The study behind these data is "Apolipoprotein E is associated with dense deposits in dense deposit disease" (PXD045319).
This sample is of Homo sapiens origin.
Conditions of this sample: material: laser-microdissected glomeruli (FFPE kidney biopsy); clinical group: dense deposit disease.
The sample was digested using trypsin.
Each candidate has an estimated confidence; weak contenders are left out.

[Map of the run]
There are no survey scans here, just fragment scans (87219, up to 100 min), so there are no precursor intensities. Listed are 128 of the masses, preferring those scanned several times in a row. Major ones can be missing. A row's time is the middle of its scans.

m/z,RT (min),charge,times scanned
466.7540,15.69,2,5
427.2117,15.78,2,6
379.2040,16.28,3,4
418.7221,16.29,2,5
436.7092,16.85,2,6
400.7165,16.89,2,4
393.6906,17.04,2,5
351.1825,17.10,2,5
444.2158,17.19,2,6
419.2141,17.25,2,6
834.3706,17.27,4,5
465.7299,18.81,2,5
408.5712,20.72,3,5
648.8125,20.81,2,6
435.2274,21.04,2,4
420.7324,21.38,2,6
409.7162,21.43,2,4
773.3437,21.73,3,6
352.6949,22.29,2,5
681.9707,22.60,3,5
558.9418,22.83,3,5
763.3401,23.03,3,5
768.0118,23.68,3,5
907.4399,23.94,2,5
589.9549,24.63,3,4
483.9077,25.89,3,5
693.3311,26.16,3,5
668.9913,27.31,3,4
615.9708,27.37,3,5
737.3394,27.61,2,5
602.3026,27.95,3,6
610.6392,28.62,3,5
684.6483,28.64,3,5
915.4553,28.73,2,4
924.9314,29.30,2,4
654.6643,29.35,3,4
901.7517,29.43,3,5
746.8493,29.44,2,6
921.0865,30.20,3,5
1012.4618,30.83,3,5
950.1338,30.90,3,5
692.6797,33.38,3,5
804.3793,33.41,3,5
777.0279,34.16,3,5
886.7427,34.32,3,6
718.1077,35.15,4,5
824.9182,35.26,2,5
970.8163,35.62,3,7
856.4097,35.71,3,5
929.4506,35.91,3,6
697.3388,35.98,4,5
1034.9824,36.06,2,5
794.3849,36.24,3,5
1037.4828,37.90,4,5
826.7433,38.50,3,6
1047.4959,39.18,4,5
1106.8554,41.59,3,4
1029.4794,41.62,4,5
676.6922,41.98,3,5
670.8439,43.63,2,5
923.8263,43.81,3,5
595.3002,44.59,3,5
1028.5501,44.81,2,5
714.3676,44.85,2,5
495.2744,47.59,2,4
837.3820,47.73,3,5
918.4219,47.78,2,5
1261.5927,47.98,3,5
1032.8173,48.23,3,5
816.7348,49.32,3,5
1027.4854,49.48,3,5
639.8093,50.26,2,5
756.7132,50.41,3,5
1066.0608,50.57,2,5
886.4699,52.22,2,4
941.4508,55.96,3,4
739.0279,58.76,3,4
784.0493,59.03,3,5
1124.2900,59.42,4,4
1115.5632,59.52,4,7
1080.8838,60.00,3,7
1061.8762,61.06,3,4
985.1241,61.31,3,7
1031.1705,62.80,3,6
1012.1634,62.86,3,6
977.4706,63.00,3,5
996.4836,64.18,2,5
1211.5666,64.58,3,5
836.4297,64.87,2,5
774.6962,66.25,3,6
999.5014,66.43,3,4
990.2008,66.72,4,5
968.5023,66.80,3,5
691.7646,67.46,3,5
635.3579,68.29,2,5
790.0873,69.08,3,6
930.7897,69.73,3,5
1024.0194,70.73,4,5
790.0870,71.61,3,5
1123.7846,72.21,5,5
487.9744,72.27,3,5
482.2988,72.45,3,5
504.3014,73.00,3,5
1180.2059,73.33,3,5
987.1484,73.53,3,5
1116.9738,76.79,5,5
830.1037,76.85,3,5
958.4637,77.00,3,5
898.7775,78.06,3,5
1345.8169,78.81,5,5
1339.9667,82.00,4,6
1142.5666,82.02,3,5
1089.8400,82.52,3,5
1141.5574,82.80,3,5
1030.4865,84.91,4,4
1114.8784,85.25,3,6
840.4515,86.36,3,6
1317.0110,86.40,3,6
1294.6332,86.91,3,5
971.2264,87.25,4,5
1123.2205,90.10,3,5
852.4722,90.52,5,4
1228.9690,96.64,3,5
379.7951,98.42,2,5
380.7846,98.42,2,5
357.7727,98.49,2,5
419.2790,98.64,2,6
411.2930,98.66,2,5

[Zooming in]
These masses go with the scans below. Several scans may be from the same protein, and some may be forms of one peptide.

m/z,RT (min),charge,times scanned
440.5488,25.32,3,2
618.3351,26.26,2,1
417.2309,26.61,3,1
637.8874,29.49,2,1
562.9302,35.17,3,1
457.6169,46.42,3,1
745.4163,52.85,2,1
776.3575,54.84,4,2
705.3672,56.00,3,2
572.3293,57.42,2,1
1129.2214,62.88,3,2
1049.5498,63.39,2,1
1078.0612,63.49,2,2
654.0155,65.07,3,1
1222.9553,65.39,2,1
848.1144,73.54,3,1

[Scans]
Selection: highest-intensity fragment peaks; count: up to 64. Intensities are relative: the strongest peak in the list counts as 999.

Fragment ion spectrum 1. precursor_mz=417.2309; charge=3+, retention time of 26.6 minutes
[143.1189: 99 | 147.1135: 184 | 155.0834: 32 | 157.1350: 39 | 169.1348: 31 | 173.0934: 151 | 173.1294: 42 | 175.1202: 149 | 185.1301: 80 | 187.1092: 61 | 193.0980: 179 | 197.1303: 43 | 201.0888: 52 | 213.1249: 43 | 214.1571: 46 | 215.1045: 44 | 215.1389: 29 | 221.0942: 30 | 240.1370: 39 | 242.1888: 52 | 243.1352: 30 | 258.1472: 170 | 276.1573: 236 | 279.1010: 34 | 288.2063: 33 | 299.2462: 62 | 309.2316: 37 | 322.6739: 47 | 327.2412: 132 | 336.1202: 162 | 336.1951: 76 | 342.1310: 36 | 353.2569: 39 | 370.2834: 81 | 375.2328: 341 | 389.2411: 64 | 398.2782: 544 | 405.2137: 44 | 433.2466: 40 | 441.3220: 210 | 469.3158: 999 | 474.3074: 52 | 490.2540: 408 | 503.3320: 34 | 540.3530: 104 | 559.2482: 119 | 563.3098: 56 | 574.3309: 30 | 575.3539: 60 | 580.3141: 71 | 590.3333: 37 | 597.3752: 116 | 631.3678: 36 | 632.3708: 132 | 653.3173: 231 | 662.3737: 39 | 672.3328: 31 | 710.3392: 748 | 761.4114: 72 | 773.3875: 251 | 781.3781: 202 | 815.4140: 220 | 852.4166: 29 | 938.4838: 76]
Fragment matches:
* 147.1135 = y1
* 157.1350 = int AL-CO
* 185.1301 = int AL
* 187.1092 = int DV-CO
* 193.0980 = int GY-CO
* 197.1303 = b2-NH3
* 214.1571 = b2
* 215.1045 = int DV
* 221.0942 = int GY
* 258.1472 = y2-H2O
* 276.1573 = y2
* 279.1010 = int YD
* 299.2462 = a3
* 309.2316 = b3-H2O
* 327.2412 = b3
* 336.1202 = int GYD
* 370.2834 = a4
* 398.2782 = b4
* 441.3220 = a5
* 469.3158 = b5
* 490.2540 = y4
* 540.3530 = b6
* 597.3752 = b7
* 653.3173 = y5
* 710.3392 = y6
* 781.3781 = y7
* 852.4166 = y8
First choice: K[Methyl]ALAAAGYDVEK (prob. 90%)

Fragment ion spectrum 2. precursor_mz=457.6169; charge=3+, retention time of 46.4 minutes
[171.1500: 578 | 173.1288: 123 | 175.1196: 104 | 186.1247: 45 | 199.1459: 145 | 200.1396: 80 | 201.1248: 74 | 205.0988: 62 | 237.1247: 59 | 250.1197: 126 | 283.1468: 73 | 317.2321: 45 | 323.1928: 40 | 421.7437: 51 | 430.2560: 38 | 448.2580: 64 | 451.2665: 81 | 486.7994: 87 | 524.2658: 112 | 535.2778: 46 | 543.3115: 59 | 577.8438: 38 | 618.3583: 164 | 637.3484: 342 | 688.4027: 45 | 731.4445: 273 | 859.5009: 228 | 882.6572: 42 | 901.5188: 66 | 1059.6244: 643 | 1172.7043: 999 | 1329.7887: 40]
Fragment matches:
* 171.1500 = a2
* 173.1288 = int IS-CO
* 175.1196 = y1
* 199.1459 = b2
* 201.1248 = int IS
* 317.2321 = y2
* 421.7437 = y7-NH3++
* 430.2560 = y7++
* 486.7994 = y8++
* 577.8438 = y10-H2O++
* 618.3583 = y5
* 731.4445 = y6
* 859.5009 = y7
* 1059.6244 = y9
* 1172.7043 = y10
First choice: VVISLQLTAEK[Methyl]R (prob. 90%)

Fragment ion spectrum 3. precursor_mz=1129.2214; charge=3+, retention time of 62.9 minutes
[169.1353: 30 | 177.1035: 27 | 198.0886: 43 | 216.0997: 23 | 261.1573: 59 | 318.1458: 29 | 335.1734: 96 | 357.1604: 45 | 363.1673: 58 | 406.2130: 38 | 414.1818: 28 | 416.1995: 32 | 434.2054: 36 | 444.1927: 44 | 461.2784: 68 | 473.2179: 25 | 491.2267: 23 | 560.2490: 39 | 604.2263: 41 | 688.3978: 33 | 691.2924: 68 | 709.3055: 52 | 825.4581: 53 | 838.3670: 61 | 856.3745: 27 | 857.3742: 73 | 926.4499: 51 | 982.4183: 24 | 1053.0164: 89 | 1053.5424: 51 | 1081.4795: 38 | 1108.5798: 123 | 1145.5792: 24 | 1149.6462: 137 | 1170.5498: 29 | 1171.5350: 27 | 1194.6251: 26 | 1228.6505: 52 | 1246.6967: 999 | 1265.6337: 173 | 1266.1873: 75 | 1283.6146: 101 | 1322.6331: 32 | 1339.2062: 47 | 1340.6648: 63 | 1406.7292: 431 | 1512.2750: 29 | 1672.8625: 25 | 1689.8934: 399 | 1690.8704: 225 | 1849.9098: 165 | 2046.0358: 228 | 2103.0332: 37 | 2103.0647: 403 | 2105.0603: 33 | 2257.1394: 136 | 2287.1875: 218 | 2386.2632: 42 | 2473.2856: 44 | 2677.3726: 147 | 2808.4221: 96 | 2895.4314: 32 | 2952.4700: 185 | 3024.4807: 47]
Fragment matches:
* 198.0886 = b3-H2O
* 216.0997 = b3
* 261.1573 = y2
* 335.1734 = a4
* 357.1604 = int VC[Carbamidomethyl]P
* 363.1673 = b4
* 406.2130 = a5
* 416.1995 = b5-H2O
* 434.2054 = b5
* 444.1927 = int VC[Carbamidomethyl]PS
* 473.2179 = b6-H2O
* 491.2267 = b6
* 560.2490 = b7-H2O
* 691.2924 = b8-H2O
* 709.3055 = b8
* 838.3670 = b9-H2O
* 856.3745 = b9
* 982.4183 = b11-H2O
* 1081.4795 = b12-H2O
* 1108.5798 = y21++
* 1170.5498 = b13
* 1228.6505 = y24-NH3++
* 1283.6146 = b14
* 1322.6331 = b15-H2O
* 1339.2062 = y26++
* 1512.2750 = y30++
* 2046.0358 = y19
* 2103.0332 = y20
* 2287.1875 = y22
* 2386.2632 = y23
* 2473.2856 = y24
* 2677.3726 = y26
* 2808.4221 = y27
* 2895.4314 = y28
* 2952.4700 = y29
First choice: ASGFAGSMFGSVALGS[Dehydrated]VC[Carbamidomethyl]PSLC[Carbamidomethyl]PPGGIHQVTINK (prob. 15%) / ASGFAGSMFGSVALGSVC[Carbamidomethyl]PS[Dehydrated]LC[Carbamidomethyl]PPGGIHQVTINK (prob. 15%) / ASGFAGSMFGSVALGSVC[Carbamidomethyl]PSLC[Carbamidomethyl]PPGGIHQVT[Dehydrated]INK (prob. 10%)
The fragments leave the site open.

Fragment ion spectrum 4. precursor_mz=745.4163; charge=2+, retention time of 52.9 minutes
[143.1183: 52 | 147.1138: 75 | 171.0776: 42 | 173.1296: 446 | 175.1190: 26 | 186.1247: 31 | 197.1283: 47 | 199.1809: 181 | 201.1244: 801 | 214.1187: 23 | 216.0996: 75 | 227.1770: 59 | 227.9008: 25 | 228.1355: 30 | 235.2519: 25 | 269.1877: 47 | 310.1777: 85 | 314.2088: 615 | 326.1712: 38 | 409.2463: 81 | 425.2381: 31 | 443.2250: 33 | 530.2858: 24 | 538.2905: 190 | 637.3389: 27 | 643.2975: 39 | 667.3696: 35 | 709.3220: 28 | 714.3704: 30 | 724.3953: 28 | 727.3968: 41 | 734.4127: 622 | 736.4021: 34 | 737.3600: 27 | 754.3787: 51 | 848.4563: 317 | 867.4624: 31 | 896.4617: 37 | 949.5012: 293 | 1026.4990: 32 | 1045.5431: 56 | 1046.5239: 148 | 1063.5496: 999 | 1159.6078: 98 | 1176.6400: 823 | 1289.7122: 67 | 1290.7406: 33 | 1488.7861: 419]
Fragment matches:
* 147.1138 = y1
* 173.1296 = a2
* 197.1283 = int PV
* 199.1809 = int LI-CO
* 201.1244 = b2
* 216.0996 = int NT
* 227.1770 = int LI
* 228.1355 = int IN
* 310.1777 = y2
* 314.2088 = b3
* 326.1712 = int PVE
* 409.2463 = y3
* 443.2250 = int INTN
* 538.2905 = y4
* 734.4127 = y6
* 848.4563 = y7
* 949.5012 = y8
* 1045.5431 = y9-H2O
* 1046.5239 = y9-NH3
* 1063.5496 = y9
* 1159.6078 = y10-NH3
* 1176.6400 = y10
* 1289.7122 = y11
First choice: SLIINTNPVEVYK (prob. 99%)

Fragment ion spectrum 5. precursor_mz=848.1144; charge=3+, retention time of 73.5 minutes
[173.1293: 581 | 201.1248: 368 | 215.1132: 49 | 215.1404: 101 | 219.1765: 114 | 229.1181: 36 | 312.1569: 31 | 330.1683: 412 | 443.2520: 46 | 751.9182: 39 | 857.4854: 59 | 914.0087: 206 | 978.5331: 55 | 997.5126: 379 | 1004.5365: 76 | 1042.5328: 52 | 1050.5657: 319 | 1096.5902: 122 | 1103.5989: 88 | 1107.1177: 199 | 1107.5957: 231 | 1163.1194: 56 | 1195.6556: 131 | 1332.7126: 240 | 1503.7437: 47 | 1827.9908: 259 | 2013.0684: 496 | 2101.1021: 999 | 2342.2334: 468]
Fragment matches:
* 173.1293 = a2
* 201.1248 = b2
* 215.1132 = y2-NH3
* 229.1181 = int VE
* 312.1569 = b3-H2O
* 330.1683 = b3
* 443.2520 = b4
* 751.9182 = y14++
* 914.0087 = y18++
* 978.5331 = y19++
* 997.5126 = y9
* 1050.5657 = y21++
* 1096.5902 = y10
* 1103.5989 = b22-H2O++
* 1163.1194 = y23-NH3++
* 1195.6556 = y11
* 1332.7126 = y12
* 2013.0684 = y20
* 2342.2334 = y23
First choice: TVEISGEGGPLGIHVVPFFSSLSGR (prob. 90%)

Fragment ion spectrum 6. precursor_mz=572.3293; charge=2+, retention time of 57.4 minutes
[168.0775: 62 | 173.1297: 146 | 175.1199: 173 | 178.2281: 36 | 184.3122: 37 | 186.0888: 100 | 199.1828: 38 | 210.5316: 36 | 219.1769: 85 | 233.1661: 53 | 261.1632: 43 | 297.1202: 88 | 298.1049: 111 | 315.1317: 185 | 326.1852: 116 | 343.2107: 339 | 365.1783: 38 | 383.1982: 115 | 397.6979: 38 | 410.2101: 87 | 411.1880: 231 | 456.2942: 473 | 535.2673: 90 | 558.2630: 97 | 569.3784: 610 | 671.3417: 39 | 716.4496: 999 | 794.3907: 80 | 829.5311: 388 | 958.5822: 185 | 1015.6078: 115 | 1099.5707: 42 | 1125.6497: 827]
Fragment matches:
* 168.0775 = b2-H2O
* 175.1199 = y1
* 186.0888 = b2
* 233.1661 = int IF-CO
* 261.1632 = int IF
* 297.1202 = b3-H2O
* 298.1049 = b3-NH3
* 315.1317 = b3
* 326.1852 = y3-NH3
* 343.2107 = y3
* 410.2101 = b4-H2O
* 411.1880 = b4-NH3
* 456.2942 = y4
* 558.2630 = b5-NH3
* 569.3784 = y5
* 671.3417 = b6-NH3
* 716.4496 = y6
* 829.5311 = y7
* 958.5822 = y8
* 1015.6078 = y9
First choice: QGEIFLLPAR (prob. 99%)

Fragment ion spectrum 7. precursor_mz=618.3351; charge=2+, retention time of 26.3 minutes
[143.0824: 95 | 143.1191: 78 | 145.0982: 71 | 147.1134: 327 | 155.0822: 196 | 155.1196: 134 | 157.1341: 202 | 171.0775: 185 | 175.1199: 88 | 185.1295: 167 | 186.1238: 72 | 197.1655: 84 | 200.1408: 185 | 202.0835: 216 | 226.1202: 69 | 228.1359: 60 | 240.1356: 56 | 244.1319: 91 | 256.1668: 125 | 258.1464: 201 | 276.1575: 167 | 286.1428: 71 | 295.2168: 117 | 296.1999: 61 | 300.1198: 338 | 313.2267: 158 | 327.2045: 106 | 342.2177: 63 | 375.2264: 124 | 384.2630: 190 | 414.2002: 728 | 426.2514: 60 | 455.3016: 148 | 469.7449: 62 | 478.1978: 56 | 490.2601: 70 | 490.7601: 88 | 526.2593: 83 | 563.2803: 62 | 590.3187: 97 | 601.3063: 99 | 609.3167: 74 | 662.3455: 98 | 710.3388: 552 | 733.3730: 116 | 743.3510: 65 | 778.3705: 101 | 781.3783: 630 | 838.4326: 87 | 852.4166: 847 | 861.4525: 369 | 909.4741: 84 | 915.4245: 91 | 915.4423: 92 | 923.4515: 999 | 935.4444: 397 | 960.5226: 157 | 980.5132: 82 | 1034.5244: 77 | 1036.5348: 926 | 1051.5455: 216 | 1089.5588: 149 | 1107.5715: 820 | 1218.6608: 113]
Against scan 1, this peptide measures about 14.02 Da lighter. The peaks in common include scan 1's y1, y2, y4, y6, y7 and y8. Shifted by that mass: that scan's b2 to 200.1408, b3 to 313.2267, b4 to 384.2630, b5 to 455.3016.
Fragment matches:
* 143.0824 = int AA
* 147.1134 = y1
* 157.1341 = int AL-CO
* 185.1295 = int AL
* 200.1408 = b2
* 256.1668 = int ALA
* 258.1464 = y2-H2O
* 276.1575 = y2
* 295.2168 = b3-H2O
* 296.1999 = b3-NH3
* 313.2267 = b3
* 327.2045 = int ALAA
* 375.2264 = y3
* 384.2630 = b4
* 455.3016 = b5
* 490.2601 = y4
* 710.3388 = y6
* 781.3783 = y7
* 852.4166 = y8
* 861.4525 = b9
* 923.4515 = y9
* 960.5226 = b10
* 1036.5348 = y10
* 1089.5588 = b11
* 1107.5715 = y11
First choice: KALAAAGYDVEK (prob. 99%)

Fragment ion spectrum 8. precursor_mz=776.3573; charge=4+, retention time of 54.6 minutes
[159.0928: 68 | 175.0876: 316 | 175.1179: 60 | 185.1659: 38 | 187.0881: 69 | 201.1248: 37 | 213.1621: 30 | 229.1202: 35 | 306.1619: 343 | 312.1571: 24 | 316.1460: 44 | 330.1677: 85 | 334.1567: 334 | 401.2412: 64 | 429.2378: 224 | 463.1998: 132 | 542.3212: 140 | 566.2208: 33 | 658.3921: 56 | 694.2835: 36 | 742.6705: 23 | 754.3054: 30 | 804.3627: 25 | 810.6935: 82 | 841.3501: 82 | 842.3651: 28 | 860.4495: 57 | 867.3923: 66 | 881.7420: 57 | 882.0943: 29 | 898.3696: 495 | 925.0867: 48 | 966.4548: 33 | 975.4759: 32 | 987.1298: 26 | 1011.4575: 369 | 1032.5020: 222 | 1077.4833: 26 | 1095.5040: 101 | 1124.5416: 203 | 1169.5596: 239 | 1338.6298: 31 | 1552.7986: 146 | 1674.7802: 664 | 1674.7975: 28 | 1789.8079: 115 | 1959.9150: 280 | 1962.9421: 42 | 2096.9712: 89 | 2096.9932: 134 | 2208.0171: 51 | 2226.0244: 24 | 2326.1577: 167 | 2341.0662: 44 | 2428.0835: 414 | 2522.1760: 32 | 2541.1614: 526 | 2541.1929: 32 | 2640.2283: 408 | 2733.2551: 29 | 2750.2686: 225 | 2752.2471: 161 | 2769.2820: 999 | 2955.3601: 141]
Fragment matches:
* 159.0928 = imm W
* 175.1179 = y1
* 185.1659 = int VI-CO
* 201.1248 = int IS
* 213.1621 = int VI
* 229.1202 = int EV
* 306.1619 = a2
* 316.1460 = b2-H2O
* 334.1567 = b2
* 463.1998 = b3
* 658.3921 = y5
* 742.6705 = y20+++
* 860.4495 = y7
* 975.4759 = y8
* 1032.5020 = y9
* 1169.5596 = y10
* 1674.7802 = y15
* 1789.8079 = y16
* 1959.9150 = y18
* 2096.9712 = y19
* 2208.0171 = y20-H2O
* 2226.0244 = y20
* 2428.0835 = y22
* 2541.1614 = y23
* 2640.2283 = y24
* 2752.2471 = y25-NH3
* 2769.2820 = y25
* 2955.3601 = y26
First choice: FWEVISDEHGIDPTGSYHGDSDLQLER (prob. 99%)
Probable co-eluting peptide: ITDVIIGFQAC[Carbamidomethyl]C[Carbamidomethyl]R [z=2] - b3 330.1677, b4 429.2378, b5 542.3212, y4 566.2208, y5 694.2835, y6 841.3501, y7 898.3696, y8 1011.4575, y9 1124.5416, y11 1338.6298

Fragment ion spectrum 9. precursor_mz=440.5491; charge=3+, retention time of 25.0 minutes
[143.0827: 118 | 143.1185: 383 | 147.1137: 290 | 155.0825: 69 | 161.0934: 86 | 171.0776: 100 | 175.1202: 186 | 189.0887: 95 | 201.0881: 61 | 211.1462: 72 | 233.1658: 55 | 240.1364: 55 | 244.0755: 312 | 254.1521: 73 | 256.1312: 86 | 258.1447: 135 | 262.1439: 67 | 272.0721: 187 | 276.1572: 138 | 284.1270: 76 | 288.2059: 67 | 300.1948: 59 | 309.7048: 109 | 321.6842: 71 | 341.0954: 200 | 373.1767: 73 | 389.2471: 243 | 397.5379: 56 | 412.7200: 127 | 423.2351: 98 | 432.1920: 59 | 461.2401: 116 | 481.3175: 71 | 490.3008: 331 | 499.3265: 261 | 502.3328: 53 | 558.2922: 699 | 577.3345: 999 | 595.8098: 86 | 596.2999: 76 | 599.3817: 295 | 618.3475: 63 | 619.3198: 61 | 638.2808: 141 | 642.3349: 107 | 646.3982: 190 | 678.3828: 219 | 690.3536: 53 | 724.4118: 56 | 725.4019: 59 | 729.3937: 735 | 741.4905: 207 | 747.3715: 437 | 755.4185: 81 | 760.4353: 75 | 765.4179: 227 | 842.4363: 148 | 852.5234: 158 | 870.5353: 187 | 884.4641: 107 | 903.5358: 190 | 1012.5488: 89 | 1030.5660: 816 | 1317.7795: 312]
Fragment matches: -
First choice: not identified

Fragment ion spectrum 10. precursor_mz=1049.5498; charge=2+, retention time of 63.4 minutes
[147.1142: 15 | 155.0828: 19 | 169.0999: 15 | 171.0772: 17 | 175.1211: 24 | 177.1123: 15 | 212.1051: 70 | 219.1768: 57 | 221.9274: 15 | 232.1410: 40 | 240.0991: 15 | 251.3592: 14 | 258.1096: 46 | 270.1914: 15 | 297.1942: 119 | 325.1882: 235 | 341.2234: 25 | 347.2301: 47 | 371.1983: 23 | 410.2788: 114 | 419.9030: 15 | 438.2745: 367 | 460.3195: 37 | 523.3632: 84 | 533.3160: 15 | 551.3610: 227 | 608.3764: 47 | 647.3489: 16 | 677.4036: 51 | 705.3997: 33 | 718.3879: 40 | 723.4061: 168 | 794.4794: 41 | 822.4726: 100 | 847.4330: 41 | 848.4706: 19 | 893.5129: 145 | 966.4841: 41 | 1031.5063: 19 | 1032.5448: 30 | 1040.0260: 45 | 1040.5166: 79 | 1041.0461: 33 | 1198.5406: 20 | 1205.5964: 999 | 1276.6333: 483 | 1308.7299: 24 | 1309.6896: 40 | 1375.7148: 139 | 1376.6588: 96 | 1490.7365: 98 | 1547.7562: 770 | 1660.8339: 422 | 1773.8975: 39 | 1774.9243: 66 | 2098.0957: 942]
Fragment matches:
* 155.0828 = b2
* 169.0999 = int AP
* 175.1211 = y1
* 212.1051 = b3
* 232.1410 = y2
* 297.1942 = a4
* 325.1882 = b4
* 410.2788 = a5
* 438.2745 = b5
* 523.3632 = a6
* 551.3610 = b6
* 608.3764 = b7
* 647.3489 = y6
* 705.3997 = b8-H2O
* 718.3879 = y7
* 723.4061 = b8
* 794.4794 = a9
* 822.4726 = b9
* 847.4330 = y8
* 893.5129 = b10
* 1041.0461 = p-NH3++
* 1205.5964 = y11
* 1276.6333 = y12
* 1375.7148 = y13
* 1490.7365 = y14
* 1547.7562 = y15
* 1660.8339 = y16
* 1773.8975 = y17
* 2098.0957 = p
First choice: PGGLLLGDVAPNFEANTTVGR (prob. 99%)

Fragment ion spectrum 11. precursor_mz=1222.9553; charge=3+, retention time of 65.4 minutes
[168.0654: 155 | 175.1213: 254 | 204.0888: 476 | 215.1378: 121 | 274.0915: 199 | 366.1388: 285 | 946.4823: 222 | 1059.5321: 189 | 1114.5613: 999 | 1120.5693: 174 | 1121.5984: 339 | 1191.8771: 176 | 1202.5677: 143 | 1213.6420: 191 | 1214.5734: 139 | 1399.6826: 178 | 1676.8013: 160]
Fragment matches: -
First choice: no reliable match

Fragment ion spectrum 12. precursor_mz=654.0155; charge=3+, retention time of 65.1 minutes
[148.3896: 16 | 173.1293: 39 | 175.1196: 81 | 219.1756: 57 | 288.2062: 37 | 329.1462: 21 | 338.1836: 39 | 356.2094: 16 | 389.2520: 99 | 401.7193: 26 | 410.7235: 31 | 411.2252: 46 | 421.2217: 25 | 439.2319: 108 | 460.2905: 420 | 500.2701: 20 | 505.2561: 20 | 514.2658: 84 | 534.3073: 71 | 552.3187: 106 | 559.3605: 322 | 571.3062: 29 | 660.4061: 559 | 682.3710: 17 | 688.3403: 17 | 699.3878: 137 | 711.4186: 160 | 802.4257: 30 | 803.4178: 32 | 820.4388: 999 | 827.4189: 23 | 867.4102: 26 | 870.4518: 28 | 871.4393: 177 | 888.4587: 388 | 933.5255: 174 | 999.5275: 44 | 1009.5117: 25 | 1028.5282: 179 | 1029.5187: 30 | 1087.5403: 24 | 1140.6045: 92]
Fragment matches: -
First choice: none found

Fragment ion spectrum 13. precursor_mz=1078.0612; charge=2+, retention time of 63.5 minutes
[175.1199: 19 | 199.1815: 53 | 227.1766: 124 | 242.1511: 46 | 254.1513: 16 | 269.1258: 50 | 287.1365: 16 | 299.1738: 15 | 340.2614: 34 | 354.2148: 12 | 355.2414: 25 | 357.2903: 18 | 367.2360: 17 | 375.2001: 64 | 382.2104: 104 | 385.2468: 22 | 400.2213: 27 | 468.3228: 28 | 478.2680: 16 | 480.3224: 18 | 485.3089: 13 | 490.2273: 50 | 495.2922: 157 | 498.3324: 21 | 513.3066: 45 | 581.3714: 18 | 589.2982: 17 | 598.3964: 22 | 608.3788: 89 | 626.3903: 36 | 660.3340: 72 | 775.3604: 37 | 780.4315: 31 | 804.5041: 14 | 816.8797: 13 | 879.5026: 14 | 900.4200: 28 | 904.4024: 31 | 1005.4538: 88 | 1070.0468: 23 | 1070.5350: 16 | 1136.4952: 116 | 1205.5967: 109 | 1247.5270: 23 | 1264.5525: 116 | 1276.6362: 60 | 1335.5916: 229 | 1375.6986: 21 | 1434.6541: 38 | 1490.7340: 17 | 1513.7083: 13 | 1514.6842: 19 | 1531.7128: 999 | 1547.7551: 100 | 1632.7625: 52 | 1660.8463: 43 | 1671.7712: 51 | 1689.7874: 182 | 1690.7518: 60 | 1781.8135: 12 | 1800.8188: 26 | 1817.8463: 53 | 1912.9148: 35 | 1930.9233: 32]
Fragment matches:
* 175.1199 = y1
* 269.1258 = b3
* 287.1365 = int ANT
* 340.2614 = int LLL
* 354.2148 = a4
* 382.2104 = b4
* 495.2922 = b5
* 608.3788 = b6
* 780.4315 = b8
* 879.5026 = b9
* 1205.5967 = y11
* 1276.6362 = y12
* 1375.6986 = y13
* 1490.7340 = y14
* 1547.7551 = y15
* 1660.8463 = y16
First choice: [Carbamidomethyl]-PGGLLLGDVAPNFEANTTVGR (prob. 40%)

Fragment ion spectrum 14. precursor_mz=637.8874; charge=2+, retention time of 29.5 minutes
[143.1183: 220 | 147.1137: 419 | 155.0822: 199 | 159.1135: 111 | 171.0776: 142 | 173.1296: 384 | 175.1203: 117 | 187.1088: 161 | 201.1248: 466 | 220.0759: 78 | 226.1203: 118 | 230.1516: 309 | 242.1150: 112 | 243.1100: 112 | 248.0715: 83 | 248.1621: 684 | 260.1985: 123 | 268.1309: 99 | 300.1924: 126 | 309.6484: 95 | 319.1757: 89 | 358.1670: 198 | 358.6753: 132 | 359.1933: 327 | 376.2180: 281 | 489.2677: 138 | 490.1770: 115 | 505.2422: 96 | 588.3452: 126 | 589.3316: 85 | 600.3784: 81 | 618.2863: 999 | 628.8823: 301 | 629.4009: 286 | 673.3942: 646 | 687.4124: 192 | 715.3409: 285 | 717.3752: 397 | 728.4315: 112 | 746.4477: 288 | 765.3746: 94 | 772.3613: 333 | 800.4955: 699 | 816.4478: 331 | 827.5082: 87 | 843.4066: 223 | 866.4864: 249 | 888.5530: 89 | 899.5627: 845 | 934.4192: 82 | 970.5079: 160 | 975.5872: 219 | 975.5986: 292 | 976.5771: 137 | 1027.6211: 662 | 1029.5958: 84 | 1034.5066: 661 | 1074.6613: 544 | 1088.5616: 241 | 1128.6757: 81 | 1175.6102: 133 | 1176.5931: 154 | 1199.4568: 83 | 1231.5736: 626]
Fragment matches:
* 147.1137 = y1
* 159.1135 = int VS-CO
* 173.1296 = a2
* 187.1088 = int VS
* 201.1248 = b2
* 230.1516 = y2-H2O
* 248.1621 = y2
* 300.1924 = b3
* 359.1933 = y3-NH3
* 376.2180 = y3
* 628.8823 = p-H2O++
* 687.4124 = b7
* 728.4315 = y7-H2O
* 746.4477 = y7
* 800.4955 = b8
* 888.5530 = y8
* 899.5627 = b9
* 975.5872 = y9
* 1027.6211 = b10
* 1074.6613 = y10
* 1128.6757 = b11
First choice: SLVSK[Methyl]GTLVQTK (prob. 90%)

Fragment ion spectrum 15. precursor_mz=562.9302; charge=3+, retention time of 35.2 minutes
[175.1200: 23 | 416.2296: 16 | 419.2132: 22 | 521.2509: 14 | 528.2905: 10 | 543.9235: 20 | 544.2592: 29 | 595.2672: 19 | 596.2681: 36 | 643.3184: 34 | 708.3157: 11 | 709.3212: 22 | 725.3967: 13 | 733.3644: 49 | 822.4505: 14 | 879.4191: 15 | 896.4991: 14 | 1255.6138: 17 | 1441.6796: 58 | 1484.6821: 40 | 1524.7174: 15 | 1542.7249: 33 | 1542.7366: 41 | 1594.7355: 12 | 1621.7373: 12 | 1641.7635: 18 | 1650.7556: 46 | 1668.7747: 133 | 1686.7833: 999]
Fragment matches: -
First choice: unassigned

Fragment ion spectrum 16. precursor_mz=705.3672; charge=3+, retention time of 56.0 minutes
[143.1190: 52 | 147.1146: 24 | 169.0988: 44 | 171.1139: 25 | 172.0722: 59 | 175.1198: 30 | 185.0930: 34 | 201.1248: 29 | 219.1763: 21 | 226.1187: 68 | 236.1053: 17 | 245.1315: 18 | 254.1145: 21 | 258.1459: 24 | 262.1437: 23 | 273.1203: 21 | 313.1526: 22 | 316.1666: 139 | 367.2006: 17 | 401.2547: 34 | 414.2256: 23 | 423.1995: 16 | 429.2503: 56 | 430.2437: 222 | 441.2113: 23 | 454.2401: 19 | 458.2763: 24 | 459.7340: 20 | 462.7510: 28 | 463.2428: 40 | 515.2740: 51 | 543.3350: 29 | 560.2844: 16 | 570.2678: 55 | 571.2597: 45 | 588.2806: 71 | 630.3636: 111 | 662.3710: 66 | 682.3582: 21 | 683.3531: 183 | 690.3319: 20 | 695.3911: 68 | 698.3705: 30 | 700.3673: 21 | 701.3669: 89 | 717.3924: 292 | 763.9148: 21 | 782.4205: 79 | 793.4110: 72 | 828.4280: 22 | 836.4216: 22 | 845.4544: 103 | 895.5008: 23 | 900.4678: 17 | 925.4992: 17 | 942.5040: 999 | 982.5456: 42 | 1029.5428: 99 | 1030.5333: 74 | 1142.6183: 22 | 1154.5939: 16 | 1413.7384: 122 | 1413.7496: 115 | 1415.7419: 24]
Fragment matches:
* 169.0988 = int PA
* 172.0722 = b2
* 175.1198 = y1
* 185.0930 = int PS
* 201.1248 = int SL
* 226.1187 = int PQ
* 273.1203 = b3
* 313.1526 = int SPQ
* 316.1666 = y3-NH3
* 414.2256 = y8-H2O++
* 423.1995 = b5-H2O
* 429.2503 = int PAFL
* 430.2437 = y4
* 441.2113 = b5
* 462.7510 = y9-H2O++
* 463.2428 = y9-NH3++
* 515.2740 = y10++
* 560.2844 = a6
* 570.2678 = b6-H2O
* 588.2806 = b6
* 630.3636 = y6
* 683.3531 = b7-H2O
* 698.3705 = y14-H2O++
* 700.3673 = y7-NH3
* 701.3669 = b7
* 717.3924 = y7
* 763.9148 = y15++
* 828.4280 = y8-NH3
* 845.4544 = y8
* 942.5040 = y9
* 1029.5428 = y10
* 1142.6183 = y11
* 1154.5939 = b12-H2O
* 1413.7384 = y14
First choice: [Carbamidomethyl]-GGTPAFLPSSLSPQSSLPASR (prob. 45%)

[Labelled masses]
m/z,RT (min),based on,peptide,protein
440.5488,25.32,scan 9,not assigned,-
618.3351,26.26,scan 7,KALAAAGYDVEK,H1-2 (or a close relative)
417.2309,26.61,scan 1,K[Methyl]ALAAAGYDVEK,H1-2 (or a close relative)
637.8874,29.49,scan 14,SLVSK[Methyl]GTLVQTK,H1-2 (or a close relative)
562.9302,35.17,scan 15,not assigned,-
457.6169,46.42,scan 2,VVISLQLTAEK[Methyl]R,PRDX6
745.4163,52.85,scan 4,SLIINTNPVEVYK,IQGAP2
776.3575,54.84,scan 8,FWEVISDEHGIDPTGSYHGDSDLQLER,TUBB2A (or a close relative)
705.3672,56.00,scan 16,[Carbamidomethyl]-GGTPAFLPSSLSPQSSLPASR (only a guess),"PDLIM2, if the peptide is right"
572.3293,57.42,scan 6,QGEIFLLPAR,HAAO
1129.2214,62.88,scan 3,ASGFAGSMFGSVALGS[Dehydrated]VC[Carbamidomethyl]PSLC[Carbamidomethyl]PPGGIHQVTINK (only a guess),"KRT73 (or a close relative), a contaminant, if the peptide is right"
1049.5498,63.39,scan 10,PGGLLLGDVAPNFEANTTVGR,PRDX6
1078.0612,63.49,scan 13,[Carbamidomethyl]-PGGLLLGDVAPNFEANTTVGR (only a guess),"PRDX6, if the peptide is right"
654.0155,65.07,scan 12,not assigned,-
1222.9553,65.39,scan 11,not assigned,-
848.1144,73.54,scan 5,TVEISGEGGPLGIHVVPFFSSLSGR,PARD3B

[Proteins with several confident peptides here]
- Scans 1, 7 and 14: 2 peptides of Histone H1.2 (H1-2, P16403). These scans cover residues 64-75 and 86-97 of its 213 residues. Each could also come from a close relative.
- Scans 2 and 10: 2 peptides of Peroxiredoxin-6 (PRDX6, P30041). These scans cover residues 2-22 and 163-174 of its 224 residues. Scan 13 may belong here too.